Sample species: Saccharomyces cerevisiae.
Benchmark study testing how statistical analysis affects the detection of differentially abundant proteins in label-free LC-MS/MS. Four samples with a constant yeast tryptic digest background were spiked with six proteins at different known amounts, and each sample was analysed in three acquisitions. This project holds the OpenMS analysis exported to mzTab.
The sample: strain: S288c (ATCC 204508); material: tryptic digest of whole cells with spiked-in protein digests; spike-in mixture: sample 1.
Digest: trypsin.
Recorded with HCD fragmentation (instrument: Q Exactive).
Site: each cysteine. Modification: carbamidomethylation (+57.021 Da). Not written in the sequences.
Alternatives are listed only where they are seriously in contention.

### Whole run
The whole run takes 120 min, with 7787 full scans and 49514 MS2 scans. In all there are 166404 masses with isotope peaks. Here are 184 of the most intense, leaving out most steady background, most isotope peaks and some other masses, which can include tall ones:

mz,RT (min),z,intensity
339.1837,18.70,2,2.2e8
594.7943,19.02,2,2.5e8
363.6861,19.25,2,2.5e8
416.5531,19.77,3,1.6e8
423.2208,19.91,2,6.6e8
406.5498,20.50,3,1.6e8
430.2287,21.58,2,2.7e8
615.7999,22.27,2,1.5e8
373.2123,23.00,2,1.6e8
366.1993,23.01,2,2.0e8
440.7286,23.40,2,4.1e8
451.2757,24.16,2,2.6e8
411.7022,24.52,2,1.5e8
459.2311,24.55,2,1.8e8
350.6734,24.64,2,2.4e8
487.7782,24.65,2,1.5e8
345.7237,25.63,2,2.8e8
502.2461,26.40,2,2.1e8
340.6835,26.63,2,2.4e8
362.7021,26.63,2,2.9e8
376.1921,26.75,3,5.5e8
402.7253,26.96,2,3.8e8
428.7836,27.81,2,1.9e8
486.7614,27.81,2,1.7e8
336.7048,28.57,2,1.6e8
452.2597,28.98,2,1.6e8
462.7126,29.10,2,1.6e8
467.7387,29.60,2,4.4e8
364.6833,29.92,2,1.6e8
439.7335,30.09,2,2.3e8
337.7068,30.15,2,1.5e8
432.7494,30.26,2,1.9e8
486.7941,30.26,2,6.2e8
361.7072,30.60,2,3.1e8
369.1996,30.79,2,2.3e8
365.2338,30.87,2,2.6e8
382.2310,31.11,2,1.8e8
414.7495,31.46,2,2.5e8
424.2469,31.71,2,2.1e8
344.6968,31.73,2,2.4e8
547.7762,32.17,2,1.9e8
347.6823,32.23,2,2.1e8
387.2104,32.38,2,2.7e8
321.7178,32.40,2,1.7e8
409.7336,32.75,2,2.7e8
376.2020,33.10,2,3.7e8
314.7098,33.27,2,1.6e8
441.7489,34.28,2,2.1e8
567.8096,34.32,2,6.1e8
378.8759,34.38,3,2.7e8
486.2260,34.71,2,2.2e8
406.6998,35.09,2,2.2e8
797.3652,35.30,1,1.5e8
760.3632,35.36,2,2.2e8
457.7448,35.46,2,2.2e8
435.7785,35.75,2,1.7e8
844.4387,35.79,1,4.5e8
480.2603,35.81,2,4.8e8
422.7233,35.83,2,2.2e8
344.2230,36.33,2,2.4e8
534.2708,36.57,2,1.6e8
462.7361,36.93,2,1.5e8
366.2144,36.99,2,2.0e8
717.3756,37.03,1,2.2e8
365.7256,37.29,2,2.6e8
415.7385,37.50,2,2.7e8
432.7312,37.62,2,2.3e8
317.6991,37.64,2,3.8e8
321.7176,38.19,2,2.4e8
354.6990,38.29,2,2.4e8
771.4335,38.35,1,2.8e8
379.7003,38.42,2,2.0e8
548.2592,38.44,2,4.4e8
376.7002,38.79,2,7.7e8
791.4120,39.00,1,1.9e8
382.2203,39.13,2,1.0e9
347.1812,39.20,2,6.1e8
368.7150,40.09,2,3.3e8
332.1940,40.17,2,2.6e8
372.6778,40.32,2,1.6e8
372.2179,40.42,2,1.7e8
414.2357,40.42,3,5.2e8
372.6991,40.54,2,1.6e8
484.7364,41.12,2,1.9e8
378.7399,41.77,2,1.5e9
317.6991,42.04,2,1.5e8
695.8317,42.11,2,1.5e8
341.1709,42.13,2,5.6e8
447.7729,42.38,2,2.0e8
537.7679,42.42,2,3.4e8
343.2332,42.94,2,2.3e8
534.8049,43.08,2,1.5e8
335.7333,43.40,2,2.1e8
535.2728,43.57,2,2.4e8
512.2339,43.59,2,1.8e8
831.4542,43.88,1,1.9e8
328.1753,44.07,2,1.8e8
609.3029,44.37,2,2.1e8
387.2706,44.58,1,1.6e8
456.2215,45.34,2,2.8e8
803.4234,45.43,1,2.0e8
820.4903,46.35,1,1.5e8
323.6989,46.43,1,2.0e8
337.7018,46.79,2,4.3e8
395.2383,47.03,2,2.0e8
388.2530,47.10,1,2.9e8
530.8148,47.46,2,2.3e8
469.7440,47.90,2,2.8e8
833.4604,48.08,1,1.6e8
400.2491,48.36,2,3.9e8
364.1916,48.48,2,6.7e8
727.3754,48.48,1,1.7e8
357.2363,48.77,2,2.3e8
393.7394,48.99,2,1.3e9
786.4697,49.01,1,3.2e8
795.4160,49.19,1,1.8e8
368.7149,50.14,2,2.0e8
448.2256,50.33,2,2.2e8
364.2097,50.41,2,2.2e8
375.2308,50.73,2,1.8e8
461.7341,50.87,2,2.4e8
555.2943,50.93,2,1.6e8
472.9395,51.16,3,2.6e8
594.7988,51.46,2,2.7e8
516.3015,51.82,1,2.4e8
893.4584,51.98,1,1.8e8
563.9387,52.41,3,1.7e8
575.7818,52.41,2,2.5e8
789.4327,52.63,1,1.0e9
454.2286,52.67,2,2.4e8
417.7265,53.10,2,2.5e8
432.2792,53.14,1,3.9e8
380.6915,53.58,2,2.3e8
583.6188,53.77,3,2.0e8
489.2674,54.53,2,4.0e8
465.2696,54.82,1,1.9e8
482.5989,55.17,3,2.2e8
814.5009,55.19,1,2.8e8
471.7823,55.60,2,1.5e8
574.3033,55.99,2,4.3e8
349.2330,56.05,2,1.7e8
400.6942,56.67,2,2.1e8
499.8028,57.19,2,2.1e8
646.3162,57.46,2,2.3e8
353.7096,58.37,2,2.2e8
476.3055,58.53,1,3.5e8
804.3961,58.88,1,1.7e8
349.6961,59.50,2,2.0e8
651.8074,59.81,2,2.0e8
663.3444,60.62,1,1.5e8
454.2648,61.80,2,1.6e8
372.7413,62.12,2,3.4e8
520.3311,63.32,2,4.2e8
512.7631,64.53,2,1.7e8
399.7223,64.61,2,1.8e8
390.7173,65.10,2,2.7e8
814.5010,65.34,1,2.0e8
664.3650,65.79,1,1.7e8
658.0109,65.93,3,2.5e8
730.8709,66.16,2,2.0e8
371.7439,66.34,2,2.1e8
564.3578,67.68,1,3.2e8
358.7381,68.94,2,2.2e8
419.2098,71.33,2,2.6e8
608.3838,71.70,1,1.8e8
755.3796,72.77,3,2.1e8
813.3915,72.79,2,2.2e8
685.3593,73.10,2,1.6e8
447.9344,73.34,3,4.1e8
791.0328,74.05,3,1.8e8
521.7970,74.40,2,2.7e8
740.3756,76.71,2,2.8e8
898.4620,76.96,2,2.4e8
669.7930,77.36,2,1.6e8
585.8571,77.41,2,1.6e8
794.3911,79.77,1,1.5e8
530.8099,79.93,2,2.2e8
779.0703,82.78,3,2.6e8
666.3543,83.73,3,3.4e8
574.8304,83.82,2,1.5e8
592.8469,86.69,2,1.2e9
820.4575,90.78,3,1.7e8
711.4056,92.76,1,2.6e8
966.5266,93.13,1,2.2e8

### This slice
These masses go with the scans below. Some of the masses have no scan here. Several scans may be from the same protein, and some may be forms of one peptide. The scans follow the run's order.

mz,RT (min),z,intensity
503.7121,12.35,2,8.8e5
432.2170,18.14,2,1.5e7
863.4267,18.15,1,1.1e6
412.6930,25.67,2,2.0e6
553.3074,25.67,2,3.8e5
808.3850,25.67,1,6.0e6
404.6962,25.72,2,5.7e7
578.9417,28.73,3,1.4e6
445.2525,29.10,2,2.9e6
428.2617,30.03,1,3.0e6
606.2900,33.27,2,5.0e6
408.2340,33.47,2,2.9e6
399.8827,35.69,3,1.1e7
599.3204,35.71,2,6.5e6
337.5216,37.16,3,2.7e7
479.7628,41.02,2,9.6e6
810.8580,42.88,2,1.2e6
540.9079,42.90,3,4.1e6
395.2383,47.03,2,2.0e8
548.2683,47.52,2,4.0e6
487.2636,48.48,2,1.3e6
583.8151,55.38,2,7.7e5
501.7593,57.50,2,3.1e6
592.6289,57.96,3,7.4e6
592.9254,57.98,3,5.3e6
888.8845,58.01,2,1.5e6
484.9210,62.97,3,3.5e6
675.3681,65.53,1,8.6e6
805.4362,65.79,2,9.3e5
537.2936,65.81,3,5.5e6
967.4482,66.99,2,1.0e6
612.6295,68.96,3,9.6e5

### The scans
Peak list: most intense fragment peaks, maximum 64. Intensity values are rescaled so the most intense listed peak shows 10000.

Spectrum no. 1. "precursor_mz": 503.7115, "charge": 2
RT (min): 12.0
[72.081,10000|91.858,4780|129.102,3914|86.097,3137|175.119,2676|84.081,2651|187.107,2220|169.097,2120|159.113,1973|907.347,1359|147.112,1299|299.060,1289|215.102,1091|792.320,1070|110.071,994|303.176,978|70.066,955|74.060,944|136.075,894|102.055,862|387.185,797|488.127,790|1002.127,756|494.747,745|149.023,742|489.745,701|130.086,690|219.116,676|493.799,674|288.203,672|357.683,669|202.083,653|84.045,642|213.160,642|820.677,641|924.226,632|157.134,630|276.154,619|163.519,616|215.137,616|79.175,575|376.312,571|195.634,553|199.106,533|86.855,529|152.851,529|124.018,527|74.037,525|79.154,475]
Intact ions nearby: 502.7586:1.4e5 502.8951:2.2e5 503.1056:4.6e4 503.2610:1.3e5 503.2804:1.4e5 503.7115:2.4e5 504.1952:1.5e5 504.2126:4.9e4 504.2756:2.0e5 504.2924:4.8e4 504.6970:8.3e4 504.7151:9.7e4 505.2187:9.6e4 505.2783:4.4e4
Annotation: 147.11: y1 | 276.15: y2 | 792.32: y6 | 907.35: y7 | 215.10: b2 | 129.10: y1-H2O | 130.09: y1-NH3 | 387.19: y3-H2O | 187.11: a2 | 72.08: imm V | 84.05: imm E-H2O | 84.08: imm K-NH3 | 102.06: imm E
Possible sequences:
1) VDEEEEEK | 95%

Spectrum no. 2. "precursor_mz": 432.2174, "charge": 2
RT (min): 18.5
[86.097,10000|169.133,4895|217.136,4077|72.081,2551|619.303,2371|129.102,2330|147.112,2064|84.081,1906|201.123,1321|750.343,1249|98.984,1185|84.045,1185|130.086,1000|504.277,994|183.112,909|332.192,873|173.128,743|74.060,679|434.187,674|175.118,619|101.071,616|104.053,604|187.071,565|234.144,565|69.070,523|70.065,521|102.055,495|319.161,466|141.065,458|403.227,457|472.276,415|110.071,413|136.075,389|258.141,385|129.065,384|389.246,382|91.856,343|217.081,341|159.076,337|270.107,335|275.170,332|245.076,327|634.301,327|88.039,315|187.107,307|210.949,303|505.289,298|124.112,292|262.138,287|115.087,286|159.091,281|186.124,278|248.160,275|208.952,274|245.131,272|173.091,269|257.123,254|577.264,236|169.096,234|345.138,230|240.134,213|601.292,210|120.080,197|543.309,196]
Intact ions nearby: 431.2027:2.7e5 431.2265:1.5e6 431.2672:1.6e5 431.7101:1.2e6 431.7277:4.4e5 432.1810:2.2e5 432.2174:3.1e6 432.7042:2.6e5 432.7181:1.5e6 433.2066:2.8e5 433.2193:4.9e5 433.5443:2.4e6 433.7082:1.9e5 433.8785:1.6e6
Annotation: 147.11: y1 | 275.17: y2 | 332.19: y3 | 403.23: y4 | 504.28: y5 | 619.30: y6 | 750.34: y7 | 245.13: b2 | 129.10: y1-H2O | 130.09: y1-NH3 | 258.14: y2-NH3 | 601.29: y6-H2O | 217.14: a2 | 129.07: AG internal | 173.09: TA internal | 217.08: DT internal | 257.12: AGQ internal | 345.14: DTAG internal | 74.06: imm T | 84.05: imm Q-NH3 | 84.08: imm K-NH3 | 86.10: imm L/I | 88.04: imm D | 101.07: imm Q | 104.05: imm M
Possible sequences:
1) IMDTAGQK | 99%

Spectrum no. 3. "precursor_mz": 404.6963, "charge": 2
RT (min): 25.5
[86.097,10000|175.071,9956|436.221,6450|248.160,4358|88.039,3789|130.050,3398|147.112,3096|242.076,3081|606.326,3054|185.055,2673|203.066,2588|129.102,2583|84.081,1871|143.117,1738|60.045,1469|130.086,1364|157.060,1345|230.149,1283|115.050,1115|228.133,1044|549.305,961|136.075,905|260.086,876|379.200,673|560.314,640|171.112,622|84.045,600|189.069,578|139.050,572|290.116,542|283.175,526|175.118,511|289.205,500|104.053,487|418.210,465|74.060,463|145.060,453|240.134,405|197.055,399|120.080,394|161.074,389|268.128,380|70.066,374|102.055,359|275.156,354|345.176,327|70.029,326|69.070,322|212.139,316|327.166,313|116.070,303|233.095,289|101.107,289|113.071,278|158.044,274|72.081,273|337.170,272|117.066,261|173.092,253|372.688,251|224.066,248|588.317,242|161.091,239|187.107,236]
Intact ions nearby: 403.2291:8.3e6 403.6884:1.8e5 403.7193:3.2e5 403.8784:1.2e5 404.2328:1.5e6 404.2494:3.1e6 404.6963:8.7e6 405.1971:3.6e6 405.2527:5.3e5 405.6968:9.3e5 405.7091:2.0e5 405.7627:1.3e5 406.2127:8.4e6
Annotation: 147.11: y1 | 248.16: y2 | 379.20: y3 | 436.22: y4 | 549.31: y5 | 275.16: y5++ | 606.33: y6 | 203.07: b2 | 260.09: b3 | 129.10: y1-H2O | 130.09: y1-NH3 | 230.15: y2-H2O | 418.21: y4-H2O | 588.32: y6-H2O | 185.06: b2-H2O | 242.08: b3-H2O | 88.04: a1 | 175.07: a2 | 117.07: SG-CO internal | 143.12: GI-CO internal | 145.06: SG internal | 161.07: GM-CO internal | 171.11: GI internal | 189.07: GM internal | 228.13: GIG internal | 233.10: MT internal | 290.12: GMT internal | 60.05: imm S | 74.06: imm T | 84.08: imm K-NH3 | 86.10: imm L/I | 101.11: imm K | 104.05: imm M
Possible sequences:
1) DSGIGMTK | 99%

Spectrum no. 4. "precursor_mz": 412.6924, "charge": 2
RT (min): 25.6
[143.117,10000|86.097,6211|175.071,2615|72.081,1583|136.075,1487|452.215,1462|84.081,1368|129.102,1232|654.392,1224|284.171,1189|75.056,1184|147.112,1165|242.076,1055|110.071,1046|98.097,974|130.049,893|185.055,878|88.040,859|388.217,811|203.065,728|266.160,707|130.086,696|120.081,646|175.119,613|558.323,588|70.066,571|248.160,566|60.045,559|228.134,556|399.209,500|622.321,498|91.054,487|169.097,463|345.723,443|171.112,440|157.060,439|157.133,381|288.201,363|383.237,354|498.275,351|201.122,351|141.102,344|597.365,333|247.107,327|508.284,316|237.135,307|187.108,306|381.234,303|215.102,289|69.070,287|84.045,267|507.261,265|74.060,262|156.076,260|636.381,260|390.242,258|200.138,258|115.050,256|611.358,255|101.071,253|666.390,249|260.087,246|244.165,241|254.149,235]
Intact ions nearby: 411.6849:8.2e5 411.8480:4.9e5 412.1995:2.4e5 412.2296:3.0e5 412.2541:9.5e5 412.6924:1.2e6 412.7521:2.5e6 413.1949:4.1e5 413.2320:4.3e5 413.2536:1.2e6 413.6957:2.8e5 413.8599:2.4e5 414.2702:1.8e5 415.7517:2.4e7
Relative to scan 3, the neutral mass is about 15.99 Da heavier. The peaks in common include scan 3's b2, b3, y1 and y2. Shifted by that mass: scan 3's y4 to 452.22, y6 to 622.32.
Annotation: 147.11: y1 | 248.16: y2 | 452.22: y4 | 622.32: y6 | 203.07: b2 | 260.09: b3 | 129.10: y1-H2O | 130.09: y1-NH3 | 388.22: y4-CH4SO | 558.32: y6-CH4SO | 185.06: b2-H2O | 242.08: b3-H2O | 88.04: a1 | 175.07: a2 | 228.13: GIG internal | 60.05: imm S | 74.06: imm T | 84.08: imm K-NH3 | 86.10: imm L/I
Possible sequences:
1) DSGIGM(+15.99)TK | 99%

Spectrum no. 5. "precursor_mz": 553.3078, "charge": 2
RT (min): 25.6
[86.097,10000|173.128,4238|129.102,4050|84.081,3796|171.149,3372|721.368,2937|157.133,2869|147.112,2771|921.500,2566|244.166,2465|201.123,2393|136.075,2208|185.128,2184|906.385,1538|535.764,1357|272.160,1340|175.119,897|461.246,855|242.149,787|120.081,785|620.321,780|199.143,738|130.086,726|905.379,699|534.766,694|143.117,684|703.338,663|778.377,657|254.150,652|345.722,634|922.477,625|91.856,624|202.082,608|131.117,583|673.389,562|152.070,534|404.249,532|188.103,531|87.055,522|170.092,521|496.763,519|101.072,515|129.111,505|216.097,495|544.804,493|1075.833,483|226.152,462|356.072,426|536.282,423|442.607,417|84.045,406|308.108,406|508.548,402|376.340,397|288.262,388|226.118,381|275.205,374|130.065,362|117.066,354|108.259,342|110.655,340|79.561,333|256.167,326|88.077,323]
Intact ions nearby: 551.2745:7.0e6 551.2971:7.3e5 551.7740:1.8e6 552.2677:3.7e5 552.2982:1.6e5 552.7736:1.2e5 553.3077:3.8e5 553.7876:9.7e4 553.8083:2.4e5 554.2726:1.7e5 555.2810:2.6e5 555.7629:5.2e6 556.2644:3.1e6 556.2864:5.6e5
Annotation: 147.11: y1 | 404.25: y3 | 620.32: y5 | 721.37: y6 | 461.25: y8++ | 496.76: y9++ | 185.13: b2 | 272.16: b3 | 129.10: y1-H2O | 130.09: y1-NH3 | 254.15: b3-H2O | 157.13: a2 | 244.17: a3 | 173.13: SL-CO internal | 201.12: SL internal | 84.05: imm E-H2O | 84.08: imm K-NH3 | 86.10: imm L/I
Possible sequences:
1) LASLTSEKEK | 99%

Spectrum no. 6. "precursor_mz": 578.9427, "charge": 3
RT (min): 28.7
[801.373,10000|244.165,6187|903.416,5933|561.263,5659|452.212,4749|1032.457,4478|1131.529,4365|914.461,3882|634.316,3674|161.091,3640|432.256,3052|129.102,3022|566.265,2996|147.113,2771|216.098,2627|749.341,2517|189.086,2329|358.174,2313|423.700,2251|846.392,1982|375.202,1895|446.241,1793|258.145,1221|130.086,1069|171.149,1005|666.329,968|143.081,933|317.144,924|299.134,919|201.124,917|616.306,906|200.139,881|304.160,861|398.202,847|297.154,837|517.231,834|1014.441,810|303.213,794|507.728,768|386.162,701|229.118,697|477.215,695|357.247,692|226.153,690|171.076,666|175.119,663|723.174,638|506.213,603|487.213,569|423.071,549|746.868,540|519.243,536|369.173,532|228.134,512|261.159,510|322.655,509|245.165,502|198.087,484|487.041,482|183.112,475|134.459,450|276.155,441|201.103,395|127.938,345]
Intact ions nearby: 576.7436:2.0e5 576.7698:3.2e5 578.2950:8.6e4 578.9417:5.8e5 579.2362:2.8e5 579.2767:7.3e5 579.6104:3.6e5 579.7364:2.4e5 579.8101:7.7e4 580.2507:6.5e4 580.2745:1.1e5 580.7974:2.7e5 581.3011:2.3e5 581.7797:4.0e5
Annotation: 147.11: y1 | 303.21: y2 | 432.26: y3 | 634.32: y5 | 749.34: y6 | 846.39: y7 | 423.70: y7++ | 903.42: y8 | 452.21: y8++ | 1032.46: y9 | 1131.53: y10 | 566.27: y10++ | 666.33: y12++ | 189.09: b2 | 129.10: y1-H2O | 130.09: y1-NH3 | 616.31: y5-H2O | 1014.44: y9-H2O | 507.73: y9-H2O++ | 171.08: b2-H2O | 386.16: b4-H2O | 487.21: b5-H2O | 161.09: a2 | 183.11: TV-H2O internal | 198.09: TN-H2O internal | 201.12: TV internal | 216.10: TN internal | 229.12: VE internal | 299.13: TNT-H2O internal | 317.14: TNT internal
Possible sequences:
1) TSTNTVVEGPDSDERK | 99%

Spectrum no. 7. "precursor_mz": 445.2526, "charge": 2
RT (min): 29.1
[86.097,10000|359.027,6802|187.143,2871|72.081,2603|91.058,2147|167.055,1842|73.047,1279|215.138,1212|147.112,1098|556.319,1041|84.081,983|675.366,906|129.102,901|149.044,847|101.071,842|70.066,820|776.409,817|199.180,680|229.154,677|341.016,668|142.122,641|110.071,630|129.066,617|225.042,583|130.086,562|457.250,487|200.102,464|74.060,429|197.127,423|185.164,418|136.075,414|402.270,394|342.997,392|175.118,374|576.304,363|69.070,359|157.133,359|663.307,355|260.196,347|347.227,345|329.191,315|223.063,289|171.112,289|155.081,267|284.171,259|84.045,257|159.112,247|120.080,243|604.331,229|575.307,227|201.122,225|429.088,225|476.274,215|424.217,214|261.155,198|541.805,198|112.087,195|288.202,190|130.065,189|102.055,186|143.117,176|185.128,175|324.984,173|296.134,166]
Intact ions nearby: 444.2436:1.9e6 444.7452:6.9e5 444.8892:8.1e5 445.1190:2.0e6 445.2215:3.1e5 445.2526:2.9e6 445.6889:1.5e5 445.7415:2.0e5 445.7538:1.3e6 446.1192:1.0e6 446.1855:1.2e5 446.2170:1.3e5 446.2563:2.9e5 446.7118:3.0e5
Annotation: 147.11: y1 | 260.20: y2 | 347.23: y3 | 476.27: y4 | 604.33: y5 | 675.37: y6 | 776.41: y7 | 215.14: b2 | 129.10: y1-H2O | 130.09: y1-NH3 | 197.13: b2-H2O | 187.14: a2 | 74.06: imm T | 84.05: imm E-H2O | 84.08: imm K-NH3 | 86.10: imm L/I | 101.07: imm Q | 102.06: imm E
Possible sequences:
1) ITAQESIK | 99%

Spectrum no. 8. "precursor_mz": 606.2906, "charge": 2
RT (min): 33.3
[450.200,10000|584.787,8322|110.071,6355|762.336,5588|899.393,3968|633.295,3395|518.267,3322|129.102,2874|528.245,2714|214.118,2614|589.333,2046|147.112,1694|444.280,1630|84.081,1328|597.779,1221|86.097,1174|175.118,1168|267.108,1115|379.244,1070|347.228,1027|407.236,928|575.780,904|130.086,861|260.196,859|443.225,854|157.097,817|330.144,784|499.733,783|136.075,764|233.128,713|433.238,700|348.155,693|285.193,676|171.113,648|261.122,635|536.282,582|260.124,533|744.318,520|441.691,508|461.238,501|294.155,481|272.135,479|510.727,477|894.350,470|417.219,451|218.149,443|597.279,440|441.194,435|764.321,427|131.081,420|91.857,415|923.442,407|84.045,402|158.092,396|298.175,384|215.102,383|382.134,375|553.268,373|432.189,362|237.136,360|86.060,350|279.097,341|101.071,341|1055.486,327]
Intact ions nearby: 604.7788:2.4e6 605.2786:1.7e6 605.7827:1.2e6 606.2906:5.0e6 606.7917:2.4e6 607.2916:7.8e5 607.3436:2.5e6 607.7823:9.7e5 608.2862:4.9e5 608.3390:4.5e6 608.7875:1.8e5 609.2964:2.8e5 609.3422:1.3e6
Annotation: 175.12: y1 | 417.22: y3 | 518.27: y4 | 633.30: y5 | 762.34: y6 | 899.39: y7 | 450.20: y7++ | 499.73: y8++ | 1055.49: y9 | 528.25: y9++ | 157.10: b1 | 214.12: b2 | 158.09: y1-NH3 | 272.14: y2-NH3 | 744.32: y6-H2O | 441.19: y7-H2O++ | 441.69: y7-NH3++ | 129.10: a1 | 285.19: a3 | 597.28: prec-H2O++ | 597.78: prec-NH3++ | 267.11: HE internal | 294.16: GVH internal | 382.13: HED internal | 84.05: imm E-H2O | 86.10: imm L/I | 101.07: imm Q | 110.07: imm H
Possible sequences:
1) (+43.01)-LGVHEDTQNR | 90%

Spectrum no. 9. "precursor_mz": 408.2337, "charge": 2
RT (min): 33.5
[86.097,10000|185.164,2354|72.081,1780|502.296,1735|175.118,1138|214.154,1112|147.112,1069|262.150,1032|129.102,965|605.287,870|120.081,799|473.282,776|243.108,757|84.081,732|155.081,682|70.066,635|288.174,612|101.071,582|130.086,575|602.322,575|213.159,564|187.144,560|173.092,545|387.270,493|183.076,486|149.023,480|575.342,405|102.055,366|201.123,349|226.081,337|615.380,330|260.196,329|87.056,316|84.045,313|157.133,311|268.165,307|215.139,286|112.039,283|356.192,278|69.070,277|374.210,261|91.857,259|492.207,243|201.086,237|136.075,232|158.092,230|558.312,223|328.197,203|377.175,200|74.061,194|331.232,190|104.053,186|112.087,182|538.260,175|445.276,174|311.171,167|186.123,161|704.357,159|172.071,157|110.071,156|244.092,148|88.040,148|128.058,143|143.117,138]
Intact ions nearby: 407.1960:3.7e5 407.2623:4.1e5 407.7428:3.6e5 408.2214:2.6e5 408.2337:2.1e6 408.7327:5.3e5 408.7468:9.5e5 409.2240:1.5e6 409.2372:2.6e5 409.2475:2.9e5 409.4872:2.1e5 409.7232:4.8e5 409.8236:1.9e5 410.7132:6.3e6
Annotation: 147.11: y1 | 260.20: y2 | 331.23: y3 | 445.28: y4 | 502.30: y5 | 615.38: y6 | 201.09: b2 | 129.10: y1-H2O | 130.09: y1-NH3 | 183.08: b2-H2O | 538.26: b6-H2O | 102.06: a1 | 173.09: a2 | 243.11: GNA internal | 356.19: AIGN internal | 84.05: imm E-H2O | 84.08: imm K-NH3 | 86.10: imm L/I | 87.06: imm N
Possible sequences:
1) EAIGNAIK | 99%

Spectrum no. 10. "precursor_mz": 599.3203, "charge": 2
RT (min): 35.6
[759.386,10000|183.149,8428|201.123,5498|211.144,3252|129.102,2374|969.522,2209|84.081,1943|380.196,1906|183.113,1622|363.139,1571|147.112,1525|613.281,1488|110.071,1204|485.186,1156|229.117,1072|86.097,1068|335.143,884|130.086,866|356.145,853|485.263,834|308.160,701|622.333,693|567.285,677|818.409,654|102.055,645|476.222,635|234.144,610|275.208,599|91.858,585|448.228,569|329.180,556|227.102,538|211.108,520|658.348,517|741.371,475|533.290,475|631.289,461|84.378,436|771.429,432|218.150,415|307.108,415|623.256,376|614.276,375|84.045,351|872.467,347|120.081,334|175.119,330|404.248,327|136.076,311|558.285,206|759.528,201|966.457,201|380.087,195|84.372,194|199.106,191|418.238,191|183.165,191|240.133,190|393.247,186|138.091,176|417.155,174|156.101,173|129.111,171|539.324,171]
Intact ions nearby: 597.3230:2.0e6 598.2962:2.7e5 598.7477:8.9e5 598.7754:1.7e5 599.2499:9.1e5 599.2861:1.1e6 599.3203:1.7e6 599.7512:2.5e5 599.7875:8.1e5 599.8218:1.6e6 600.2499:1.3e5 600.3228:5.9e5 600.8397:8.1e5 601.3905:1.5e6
Annotation: 147.11: y1 | 275.21: y2 | 404.25: y3 | 533.29: y4 | 759.39: y6 | 380.20: y6++ | 872.47: y7 | 969.52: y8 | 485.26: y8++ | 229.12: b2 | 129.10: y1-H2O | 130.09: y1-NH3 | 741.37: y6-H2O | 211.11: b2-H2O | 308.16: b3-H2O | 102.06: a1 | 201.12: a2 | 183.15: PI-CO internal | 199.11: PE-CO internal | 211.14: PI internal | 227.10: PE internal | 356.15: PEE internal | 485.19: PEEE internal | 613.28: PEEEK internal | 84.05: imm E-H2O | 84.08: imm K-NH3 | 86.10: imm L/I
Possible sequences:
1) EVPIPEEEKK | 99%

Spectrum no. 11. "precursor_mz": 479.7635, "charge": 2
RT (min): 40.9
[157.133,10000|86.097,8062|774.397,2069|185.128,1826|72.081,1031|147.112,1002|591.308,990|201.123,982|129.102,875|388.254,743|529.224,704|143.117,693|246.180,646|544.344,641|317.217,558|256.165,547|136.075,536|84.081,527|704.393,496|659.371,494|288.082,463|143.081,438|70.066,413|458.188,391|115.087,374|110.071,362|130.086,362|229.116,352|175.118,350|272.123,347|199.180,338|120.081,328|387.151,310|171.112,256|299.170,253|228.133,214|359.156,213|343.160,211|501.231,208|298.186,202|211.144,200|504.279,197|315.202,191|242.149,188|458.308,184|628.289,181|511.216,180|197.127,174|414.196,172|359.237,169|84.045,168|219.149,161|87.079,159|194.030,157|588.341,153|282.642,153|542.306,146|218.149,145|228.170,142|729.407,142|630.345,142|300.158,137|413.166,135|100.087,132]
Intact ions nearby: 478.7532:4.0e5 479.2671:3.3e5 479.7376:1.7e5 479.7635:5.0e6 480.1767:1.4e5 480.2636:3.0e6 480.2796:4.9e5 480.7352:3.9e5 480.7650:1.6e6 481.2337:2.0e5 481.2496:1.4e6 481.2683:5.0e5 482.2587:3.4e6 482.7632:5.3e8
Annotation: 147.11: y1 | 246.18: y2 | 317.22: y3 | 388.25: y4 | 544.34: y6 | 659.37: y7 | 774.40: y8 | 185.13: b2 | 300.16: b3 | 129.10: y1-H2O | 130.09: y1-NH3 | 228.17: y2-H2O | 157.13: a2 | 143.12: VA-CO internal | 171.11: VA internal | 201.12: ID-CO internal | 228.13: GVA internal | 229.12: ID internal | 242.15: VAA internal | 272.12: DGV internal | 288.08: DDG internal | 299.17: GVAA internal | 343.16: DGVA internal | 387.15: DDGV internal | 72.08: imm V | 84.08: imm K-NH3 | 86.10: imm L/I
Possible sequences:
1) AIDDGVAAVK | 99%
Likely co-fragmented peptide: AALLSSGNVK [z=2] - 143.08: b2 | 256.17: b3 | 504.28: y5 | 591.31: y6 | 704.39: y7

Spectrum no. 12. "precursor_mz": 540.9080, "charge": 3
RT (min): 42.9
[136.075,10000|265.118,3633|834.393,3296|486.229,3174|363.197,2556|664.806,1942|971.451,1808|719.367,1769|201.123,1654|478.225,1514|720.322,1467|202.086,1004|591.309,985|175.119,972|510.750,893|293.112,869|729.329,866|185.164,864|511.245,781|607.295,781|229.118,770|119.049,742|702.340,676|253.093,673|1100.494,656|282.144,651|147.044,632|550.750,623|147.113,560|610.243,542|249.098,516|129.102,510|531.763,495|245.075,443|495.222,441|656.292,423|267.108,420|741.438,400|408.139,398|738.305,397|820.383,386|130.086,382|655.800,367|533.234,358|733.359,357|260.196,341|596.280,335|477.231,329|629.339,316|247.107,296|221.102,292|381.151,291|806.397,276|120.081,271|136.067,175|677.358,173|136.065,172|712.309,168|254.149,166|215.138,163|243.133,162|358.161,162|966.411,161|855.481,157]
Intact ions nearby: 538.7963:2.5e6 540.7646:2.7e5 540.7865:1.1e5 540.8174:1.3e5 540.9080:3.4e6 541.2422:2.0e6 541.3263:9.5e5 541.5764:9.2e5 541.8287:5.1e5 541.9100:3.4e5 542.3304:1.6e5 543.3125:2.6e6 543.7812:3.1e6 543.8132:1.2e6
Annotation: 175.12: y1 | 363.20: y3 | 478.23: y4 | 591.31: y5 | 719.37: y6 | 834.39: y7 | 971.45: y8 | 486.23: y8++ | 1100.49: y9 | 550.75: y9++ | 607.30: y10++ | 664.81: y11++ | 729.33: y12++ | 293.11: b2 | 408.14: b3 | 702.34: y6-NH3 | 655.80: y11-H2O++ | 656.29: y11-NH3++ | 720.32: y12-H2O++ | 265.12: a2 | 201.12: DL-CO internal | 215.14: LE-CO internal | 229.12: DL internal | 243.13: LE internal | 245.08: ED internal | 249.10: EH-H2O internal | 253.09: HD internal | 267.11: EH internal | 358.16: EDL internal | 381.15: HDQ internal | 495.22: DLEH internal | 136.08: imm Y
Possible sequences:
1) YEDLEHDQLDSTR | 99%

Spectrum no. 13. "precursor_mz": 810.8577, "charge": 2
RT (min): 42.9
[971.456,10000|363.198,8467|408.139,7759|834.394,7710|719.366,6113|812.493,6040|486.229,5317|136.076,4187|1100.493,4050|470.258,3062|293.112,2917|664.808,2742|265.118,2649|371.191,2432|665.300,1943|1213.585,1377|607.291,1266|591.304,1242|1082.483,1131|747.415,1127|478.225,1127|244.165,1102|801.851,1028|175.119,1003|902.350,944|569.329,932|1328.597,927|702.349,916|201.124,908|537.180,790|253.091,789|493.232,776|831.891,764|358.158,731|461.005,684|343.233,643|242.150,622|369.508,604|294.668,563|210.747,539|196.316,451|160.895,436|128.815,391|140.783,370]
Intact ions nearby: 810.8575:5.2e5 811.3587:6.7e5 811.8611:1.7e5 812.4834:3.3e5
The same neutral mass as scan 12, at another charge and at about the same time. Shared peaks include that scan's y5, y6, y7, y8, y8++, y9, y10++ and y11++.
Annotation: 175.12: y1 | 363.20: y3 | 478.23: y4 | 591.30: y5 | 719.37: y6 | 834.39: y7 | 971.46: y8 | 486.23: y8++ | 1100.49: y9 | 1213.59: y10 | 607.29: y10++ | 1328.60: y11 | 664.81: y11++ | 293.11: b2 | 408.14: b3 | 902.35: b7 | 1082.48: y9-H2O | 265.12: a2 | 801.85: prec-H2O++ | 242.15: QL internal | 253.09: HD internal | 358.16: EDL internal | 136.08: imm Y
Possible sequences:
1) YEDLEHDQLDSTR | 99%

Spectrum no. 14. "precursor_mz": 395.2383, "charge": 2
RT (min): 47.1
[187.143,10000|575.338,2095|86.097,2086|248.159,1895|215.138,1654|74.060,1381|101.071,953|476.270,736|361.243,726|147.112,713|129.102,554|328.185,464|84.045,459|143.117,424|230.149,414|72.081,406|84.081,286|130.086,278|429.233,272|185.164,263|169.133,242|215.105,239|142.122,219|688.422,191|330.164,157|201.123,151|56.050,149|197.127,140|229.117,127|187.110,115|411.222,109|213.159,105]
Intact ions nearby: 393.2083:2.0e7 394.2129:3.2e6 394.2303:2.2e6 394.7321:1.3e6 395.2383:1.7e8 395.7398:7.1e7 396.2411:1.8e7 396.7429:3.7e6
Annotation: 147.11: y1 | 248.16: y2 | 361.24: y3 | 476.27: y4 | 575.34: y5 | 688.42: y6 | 215.14: b2 | 429.23: b4 | 129.10: y1-H2O | 130.09: y1-NH3 | 230.15: y2-H2O | 197.13: b2-H2O | 411.22: b4-H2O | 74.06: a1 | 187.14: a2 | 185.16: LV-CO internal | 201.12: DI-CO internal | 213.16: LV internal | 229.12: DI internal | 328.19: LVD internal | 330.16: DIT internal | 72.08: imm V | 84.08: imm K-NH3 | 86.10: imm L/I
Possible sequences:
1) TLVDITK | 75%
2) TIVDLTK | 20%
The sequence fits with Ile and with Leu.

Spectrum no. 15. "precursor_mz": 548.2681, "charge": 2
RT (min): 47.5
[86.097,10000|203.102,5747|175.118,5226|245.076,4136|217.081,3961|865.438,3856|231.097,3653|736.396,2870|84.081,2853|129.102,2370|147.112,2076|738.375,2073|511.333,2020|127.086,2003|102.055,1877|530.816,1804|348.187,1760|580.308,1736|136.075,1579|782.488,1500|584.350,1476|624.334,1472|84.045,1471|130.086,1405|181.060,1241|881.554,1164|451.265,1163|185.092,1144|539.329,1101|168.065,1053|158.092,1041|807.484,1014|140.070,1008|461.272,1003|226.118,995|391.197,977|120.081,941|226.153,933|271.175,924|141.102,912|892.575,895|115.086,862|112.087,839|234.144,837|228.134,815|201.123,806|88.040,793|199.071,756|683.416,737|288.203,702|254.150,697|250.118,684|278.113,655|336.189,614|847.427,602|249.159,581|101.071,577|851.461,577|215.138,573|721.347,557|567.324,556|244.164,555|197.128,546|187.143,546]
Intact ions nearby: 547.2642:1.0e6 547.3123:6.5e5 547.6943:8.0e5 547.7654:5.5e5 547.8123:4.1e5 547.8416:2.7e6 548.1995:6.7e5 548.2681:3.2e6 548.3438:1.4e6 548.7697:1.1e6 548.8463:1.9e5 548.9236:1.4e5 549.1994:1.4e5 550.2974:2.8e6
Annotation: 147.11: y1 | 234.14: y2 | 348.19: y3 | 461.27: y4 | 624.33: y5 | 738.38: y6 | 851.46: y7 | 245.08: b2 | 129.10: y1-H2O | 130.09: y1-NH3 | 721.35: y6-NH3 | 88.04: a1 | 217.08: a2 | 391.20: INY internal | 84.05: imm E-H2O | 84.08: imm K-NH3 | 86.10: imm L/I | 102.06: imm E | 136.08: imm Y
Possible sequences:
1) DEINYLNSK | 99%

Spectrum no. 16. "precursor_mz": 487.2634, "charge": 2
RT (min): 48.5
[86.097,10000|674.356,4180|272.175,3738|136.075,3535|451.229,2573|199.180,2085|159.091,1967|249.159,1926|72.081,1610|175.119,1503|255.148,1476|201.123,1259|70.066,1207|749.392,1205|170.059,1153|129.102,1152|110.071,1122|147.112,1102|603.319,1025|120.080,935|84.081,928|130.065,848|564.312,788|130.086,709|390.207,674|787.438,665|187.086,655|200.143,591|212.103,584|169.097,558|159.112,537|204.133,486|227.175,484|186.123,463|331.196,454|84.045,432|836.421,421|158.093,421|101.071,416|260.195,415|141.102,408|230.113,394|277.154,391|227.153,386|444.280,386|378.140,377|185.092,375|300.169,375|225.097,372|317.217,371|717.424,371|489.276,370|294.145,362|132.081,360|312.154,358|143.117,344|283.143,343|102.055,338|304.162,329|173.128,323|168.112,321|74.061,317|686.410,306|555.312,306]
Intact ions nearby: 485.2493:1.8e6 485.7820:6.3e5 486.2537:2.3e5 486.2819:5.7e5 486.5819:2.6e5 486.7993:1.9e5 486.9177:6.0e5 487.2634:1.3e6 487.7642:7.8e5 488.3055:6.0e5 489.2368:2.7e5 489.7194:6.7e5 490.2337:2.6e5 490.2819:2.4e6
Annotation: 175.12: y1 | 390.21: y4 | 489.28: y5 | 603.32: y6 | 674.36: y7 | 787.44: y8 | 300.17: b2 | 158.09: y1-NH3 | 272.18: a2 | 72.08: imm V | 86.10: imm L/I | 159.09: imm W
Possible sequences:
1) WIANVSGAR | 99%

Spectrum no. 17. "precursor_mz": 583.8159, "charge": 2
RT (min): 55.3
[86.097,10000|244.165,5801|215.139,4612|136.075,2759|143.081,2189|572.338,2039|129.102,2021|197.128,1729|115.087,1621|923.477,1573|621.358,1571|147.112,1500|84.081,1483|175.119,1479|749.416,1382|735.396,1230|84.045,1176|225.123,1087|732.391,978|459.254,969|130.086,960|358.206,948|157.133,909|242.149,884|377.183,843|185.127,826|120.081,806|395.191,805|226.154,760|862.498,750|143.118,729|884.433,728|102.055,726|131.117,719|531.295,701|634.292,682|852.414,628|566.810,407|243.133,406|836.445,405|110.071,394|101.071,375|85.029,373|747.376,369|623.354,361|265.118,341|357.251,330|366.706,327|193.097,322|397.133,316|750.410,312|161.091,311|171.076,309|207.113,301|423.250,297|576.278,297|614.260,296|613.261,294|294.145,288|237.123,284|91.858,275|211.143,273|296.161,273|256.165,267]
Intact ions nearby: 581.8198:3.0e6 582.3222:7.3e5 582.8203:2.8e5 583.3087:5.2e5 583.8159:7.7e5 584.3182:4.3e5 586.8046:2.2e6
Annotation: 147.11: y1 | 244.17: y2 | 358.21: y3 | 459.25: y4 | 572.34: y5 | 735.40: y6 | 836.45: y7 | 923.48: y8 | 243.13: b2 | 129.10: y1-H2O | 130.09: y1-NH3 | 226.15: y2-H2O | 225.12: b2-H2O | 102.06: a1 | 215.14: a2 | 237.12: TY-CO internal | 265.12: TY internal | 84.05: imm E-H2O | 84.08: imm K-NH3 | 86.10: imm L/I | 136.08: imm Y
Possible sequences:
1) ELSTYLTNPK isolated at M+1 | 90%

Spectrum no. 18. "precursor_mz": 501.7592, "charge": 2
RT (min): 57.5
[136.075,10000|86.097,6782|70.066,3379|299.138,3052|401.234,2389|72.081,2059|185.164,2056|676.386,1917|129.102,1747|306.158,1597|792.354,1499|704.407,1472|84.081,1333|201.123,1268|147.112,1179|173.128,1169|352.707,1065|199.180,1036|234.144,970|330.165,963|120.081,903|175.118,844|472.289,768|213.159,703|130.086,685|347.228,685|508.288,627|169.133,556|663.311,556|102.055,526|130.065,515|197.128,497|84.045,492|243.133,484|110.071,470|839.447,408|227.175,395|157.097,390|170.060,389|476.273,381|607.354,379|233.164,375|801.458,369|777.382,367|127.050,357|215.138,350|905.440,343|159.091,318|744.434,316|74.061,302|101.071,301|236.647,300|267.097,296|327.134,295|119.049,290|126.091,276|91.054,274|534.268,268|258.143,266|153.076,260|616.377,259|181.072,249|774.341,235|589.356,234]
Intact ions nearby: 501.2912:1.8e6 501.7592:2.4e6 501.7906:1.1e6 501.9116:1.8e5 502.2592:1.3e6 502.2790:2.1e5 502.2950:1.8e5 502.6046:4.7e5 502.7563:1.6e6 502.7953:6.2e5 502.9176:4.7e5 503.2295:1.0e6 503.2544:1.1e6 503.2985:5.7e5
Annotation: 147.11: y1 | 234.14: y2 | 347.23: y3 | 476.27: y4 | 589.36: y5 | 676.39: y6 | 839.45: y7 | 327.13: b2 | 129.10: y1-H2O | 130.09: y1-NH3 | 299.14: a2 | 173.13: SL-CO internal | 201.12: SL internal | 215.14: LE-CO internal | 243.13: LE internal | 330.17: SLE internal | 84.05: imm E-H2O | 84.08: imm K-NH3 | 86.10: imm L/I | 102.06: imm E | 136.08: imm Y
Possible sequences:
1) YYSLELSK | 99%

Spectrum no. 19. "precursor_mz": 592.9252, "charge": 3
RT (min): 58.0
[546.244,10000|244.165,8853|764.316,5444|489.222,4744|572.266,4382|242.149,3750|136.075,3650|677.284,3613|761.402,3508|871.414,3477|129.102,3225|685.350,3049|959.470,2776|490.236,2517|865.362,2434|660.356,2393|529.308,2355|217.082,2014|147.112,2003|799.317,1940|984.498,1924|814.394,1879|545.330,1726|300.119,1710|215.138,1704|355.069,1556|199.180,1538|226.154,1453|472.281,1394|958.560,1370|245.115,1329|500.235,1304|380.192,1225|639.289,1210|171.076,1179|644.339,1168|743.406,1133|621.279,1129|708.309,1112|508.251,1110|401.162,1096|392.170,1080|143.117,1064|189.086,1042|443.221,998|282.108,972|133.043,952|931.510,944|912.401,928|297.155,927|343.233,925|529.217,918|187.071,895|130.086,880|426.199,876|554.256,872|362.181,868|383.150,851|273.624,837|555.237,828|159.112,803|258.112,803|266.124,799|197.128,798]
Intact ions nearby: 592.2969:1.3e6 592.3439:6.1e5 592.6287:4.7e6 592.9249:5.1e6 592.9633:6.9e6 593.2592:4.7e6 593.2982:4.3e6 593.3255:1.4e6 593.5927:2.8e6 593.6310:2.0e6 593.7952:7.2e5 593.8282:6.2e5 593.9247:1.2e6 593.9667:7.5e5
Annotation: 392.17: y3 | 489.22: y4 | 245.12: y4++ | 546.24: y5 | 273.62: y5++ | 677.28: y6 | 764.32: y7 | 865.36: y8 | 380.19: b3 | 508.25: b4 | 639.29: b5 | 799.32: b6 | 912.40: b7 | 529.22: y5-NH3 | 362.18: b3-H2O | 490.24: b4-H2O | 621.28: b5-H2O | 215.14: a2 | 133.04: imm C(cam)
Possible sequences:
1) ELHQMCLTSMGPCGR | 99%

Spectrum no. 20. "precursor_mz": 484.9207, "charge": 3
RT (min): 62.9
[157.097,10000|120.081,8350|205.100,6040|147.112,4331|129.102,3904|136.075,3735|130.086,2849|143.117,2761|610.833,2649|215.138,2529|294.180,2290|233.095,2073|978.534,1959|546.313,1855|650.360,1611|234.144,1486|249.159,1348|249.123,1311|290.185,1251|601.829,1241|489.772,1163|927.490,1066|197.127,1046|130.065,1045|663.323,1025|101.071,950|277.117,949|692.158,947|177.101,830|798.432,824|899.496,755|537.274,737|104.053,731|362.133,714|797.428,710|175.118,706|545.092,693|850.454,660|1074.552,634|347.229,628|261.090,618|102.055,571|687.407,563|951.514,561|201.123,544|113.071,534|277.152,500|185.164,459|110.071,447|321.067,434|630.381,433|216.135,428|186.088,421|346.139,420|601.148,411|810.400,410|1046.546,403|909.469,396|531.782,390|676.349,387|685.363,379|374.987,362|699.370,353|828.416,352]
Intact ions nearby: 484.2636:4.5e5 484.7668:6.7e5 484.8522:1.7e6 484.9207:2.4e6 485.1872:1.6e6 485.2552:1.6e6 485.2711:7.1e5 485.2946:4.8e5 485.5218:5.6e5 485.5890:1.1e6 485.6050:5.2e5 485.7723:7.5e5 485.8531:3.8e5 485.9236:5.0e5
Annotation: 147.11: y1 | 294.18: y2 | 197.13: y3++ | 978.53: y9 | 489.77: y9++ | 546.31: y10++ | 610.83: y11++ | 676.35: y12++ | 233.10: b2 | 362.13: b3 | 129.10: y1-H2O | 130.09: y1-NH3 | 277.15: y2-NH3 | 601.83: y11-H2O++ | 205.10: a2 | 201.12: VT internal | 261.09: ME internal | 102.06: imm E | 104.05: imm M | 120.08: imm F
Possible sequences:
1) TMEIGGDRVTVFK | 99%

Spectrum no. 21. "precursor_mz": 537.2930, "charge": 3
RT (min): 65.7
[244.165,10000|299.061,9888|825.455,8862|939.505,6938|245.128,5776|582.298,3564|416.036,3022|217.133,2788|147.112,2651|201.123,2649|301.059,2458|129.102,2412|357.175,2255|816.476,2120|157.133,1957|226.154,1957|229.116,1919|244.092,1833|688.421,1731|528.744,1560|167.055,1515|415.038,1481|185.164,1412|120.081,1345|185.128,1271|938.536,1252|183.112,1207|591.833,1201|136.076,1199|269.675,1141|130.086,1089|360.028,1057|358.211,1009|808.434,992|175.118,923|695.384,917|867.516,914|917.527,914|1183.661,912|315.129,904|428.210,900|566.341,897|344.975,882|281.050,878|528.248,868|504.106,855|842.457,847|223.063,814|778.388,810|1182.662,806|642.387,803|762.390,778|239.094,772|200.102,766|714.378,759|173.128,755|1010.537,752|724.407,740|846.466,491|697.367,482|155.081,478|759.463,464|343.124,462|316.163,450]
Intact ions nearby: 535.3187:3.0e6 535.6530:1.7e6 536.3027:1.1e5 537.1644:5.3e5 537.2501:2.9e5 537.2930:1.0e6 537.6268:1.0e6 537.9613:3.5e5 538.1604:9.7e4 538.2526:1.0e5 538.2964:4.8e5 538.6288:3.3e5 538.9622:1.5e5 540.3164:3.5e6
Annotation: 147.11: y1 | 244.17: y2 | 825.46: y7 | 938.54: y8 | 1182.66: y10 | 591.83: y10++ | 229.12: b2 | 357.18: b3 | 428.21: b4 | 129.10: y1-H2O | 130.09: y1-NH3 | 226.15: y2-H2O | 808.43: y7-NH3 | 201.12: a2 | 315.13: DQA internal | 316.16: APF internal | 358.21: PFI internal | 582.30: PNVRD internal | 120.08: imm F | 1183.66: y10 iso1
Possible sequences:
1) LDQAPFIPNVRDPK | 99%

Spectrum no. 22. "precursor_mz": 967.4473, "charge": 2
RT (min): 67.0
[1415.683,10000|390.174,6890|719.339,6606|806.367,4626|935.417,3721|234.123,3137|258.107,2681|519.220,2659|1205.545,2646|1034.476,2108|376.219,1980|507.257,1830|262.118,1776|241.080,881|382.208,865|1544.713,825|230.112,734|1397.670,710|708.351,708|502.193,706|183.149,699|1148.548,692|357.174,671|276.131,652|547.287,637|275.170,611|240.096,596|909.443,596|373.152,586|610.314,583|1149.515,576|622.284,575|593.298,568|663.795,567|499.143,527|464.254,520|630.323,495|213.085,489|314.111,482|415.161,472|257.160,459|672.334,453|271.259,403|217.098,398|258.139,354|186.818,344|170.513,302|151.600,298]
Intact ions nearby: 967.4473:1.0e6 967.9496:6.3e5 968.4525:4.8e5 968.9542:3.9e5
Annotation: 275.17: y2 | 376.22: y3 | 507.26: y4 | 622.28: y5 | 719.34: y6 | 806.37: y7 | 935.42: y8 | 1034.48: y9 | 1205.55: y11 | 1415.68: y13 | 708.35: y13++ | 1544.71: y14 | 262.12: b2 | 390.17: b3 | 519.22: b4 | 257.16: y2-H2O | 1397.67: y13-H2O | 373.15: b3-NH3 | 502.19: b4-NH3 | 234.12: a2 | 213.09: PD internal | 230.11: TQ internal | 240.10: QE-H2O internal | 258.11: QE internal | 276.13: FQ internal | 382.21: PLGN internal | 610.31: PLGNVE internal
Possible sequences:
1) NFQEPLGNVESPDMTQK | 99%

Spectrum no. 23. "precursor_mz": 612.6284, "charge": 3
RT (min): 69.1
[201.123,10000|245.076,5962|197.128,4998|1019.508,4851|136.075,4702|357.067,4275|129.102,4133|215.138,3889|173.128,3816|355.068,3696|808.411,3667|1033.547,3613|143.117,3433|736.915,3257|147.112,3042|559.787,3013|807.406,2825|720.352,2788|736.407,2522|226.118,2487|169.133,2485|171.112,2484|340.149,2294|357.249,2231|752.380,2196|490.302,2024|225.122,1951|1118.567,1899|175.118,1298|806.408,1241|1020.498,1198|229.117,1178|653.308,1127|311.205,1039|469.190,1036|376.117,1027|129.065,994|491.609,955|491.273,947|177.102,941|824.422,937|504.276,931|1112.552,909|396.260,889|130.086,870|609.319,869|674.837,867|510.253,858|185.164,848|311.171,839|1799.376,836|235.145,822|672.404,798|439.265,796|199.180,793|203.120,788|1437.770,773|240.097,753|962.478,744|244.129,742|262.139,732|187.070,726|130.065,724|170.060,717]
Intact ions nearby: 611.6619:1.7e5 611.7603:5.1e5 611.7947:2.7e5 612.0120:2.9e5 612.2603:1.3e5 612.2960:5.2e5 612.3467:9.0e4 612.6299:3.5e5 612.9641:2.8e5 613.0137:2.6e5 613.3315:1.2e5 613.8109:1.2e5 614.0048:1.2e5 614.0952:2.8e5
Annotation: 147.11: y1 | 262.14: y2 | 504.28: y4 | 720.35: y6 | 962.48: y8 | 1019.51: y9 | 510.25: y9++ | 1118.57: y10 | 559.79: y10++ | 609.32: y11++ | 674.84: y12++ | 129.10: y1-H2O | 130.09: y1-NH3 | 244.13: y2-H2O | 225.12: b2-H2O | 340.15: b3-H2O | 469.19: b4-H2O | 215.14: a2 | 376.12: DEM internal
Possible sequences:
1) ELDEMVVGEITDKNDK isolated at M+1 | 99%

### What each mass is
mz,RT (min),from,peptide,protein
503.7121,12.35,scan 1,VDEEEEEK,HSC82 (or a close relative)
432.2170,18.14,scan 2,IMDTAGQK,GND1 (or a close relative)
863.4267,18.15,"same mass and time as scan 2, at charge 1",IMDTAGQK,GND1 (or a close relative)
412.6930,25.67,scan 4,DSGIGM(+15.99)TK,HSC82 (or a close relative)
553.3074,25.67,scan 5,LASLTSEKEK,SPA2
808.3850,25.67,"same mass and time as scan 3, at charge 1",DSGIGMTK,HSC82 (or a close relative)
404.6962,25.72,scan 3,DSGIGMTK,HSC82 (or a close relative)
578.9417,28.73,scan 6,TSTNTVVEGPDSDERK,YME1
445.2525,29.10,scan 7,ITAQESIK,SPA2
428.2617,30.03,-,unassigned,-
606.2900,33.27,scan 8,(+43.01)-LGVHEDTQNR,HSC82 (or a close relative)
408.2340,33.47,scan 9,EAIGNAIK,SPT6
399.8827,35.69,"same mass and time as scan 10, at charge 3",EVPIPEEEKK,HSC82 (or a close relative)
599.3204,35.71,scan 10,EVPIPEEEKK,HSC82 (or a close relative)
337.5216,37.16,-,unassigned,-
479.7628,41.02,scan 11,AIDDGVAAVK,CCT8
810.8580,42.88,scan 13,YEDLEHDQLDSTR,SPT6
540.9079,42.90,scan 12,YEDLEHDQLDSTR,SPT6
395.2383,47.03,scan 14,TLVDITK (I or L uncertain),HSC82 (or a close relative)
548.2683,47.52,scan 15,DEINYLNSK,SPA2
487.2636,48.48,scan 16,WIANVSGAR,RRP9
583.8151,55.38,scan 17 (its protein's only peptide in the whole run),ELSTYLTNPK isolated at M+1,GID7 (rests on one peptide)
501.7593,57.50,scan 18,YYSLELSK,SPT6
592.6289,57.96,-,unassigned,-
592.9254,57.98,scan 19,ELHQMCLTSMGPCGR,CCT8
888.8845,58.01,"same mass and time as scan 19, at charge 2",ELHQMCLTSMGPCGR,CCT8
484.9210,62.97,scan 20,TMEIGGDRVTVFK,CCT8
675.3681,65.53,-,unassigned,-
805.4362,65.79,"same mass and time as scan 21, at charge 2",LDQAPFIPNVRDPK,SPT6
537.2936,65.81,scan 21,LDQAPFIPNVRDPK,SPT6
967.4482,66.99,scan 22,NFQEPLGNVESPDMTQK,SPA2
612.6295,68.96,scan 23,ELDEMVVGEITDKNDK isolated at M+1,CCT8

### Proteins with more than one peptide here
- Scans 1, 3, 4, 8, 10 and 14: 5 peptides of ATP-dependent molecular chaperone HSC82 (HSC82, P15108). These scans cover residues 79-86, 216-225, 242-249, 423-432 and 516-522 of its 705 residues. Each could also come from a close relative.
- Scans 5, 7, 15 and 22: 4 peptides of Protein SPA2 (SPA2, P23201). These scans cover residues 314-323, 873-889, 953-960 and 1456-1464 of its 1466 residues.
- Scans 9, 12, 13, 18 and 21: 4 peptides of Transcription elongation factor SPT6 (SPT6, P23615). These scans cover residues 372-379, 577-584, 733-746 and 1008-1020 of its 1451 residues.
- Scans 11, 19, 20 and 23: 4 peptides of T-complex protein 1 subunit theta (CCT8, P47079). These scans cover residues 37-51, 141-156, 360-372 and 400-409 of its 568 residues.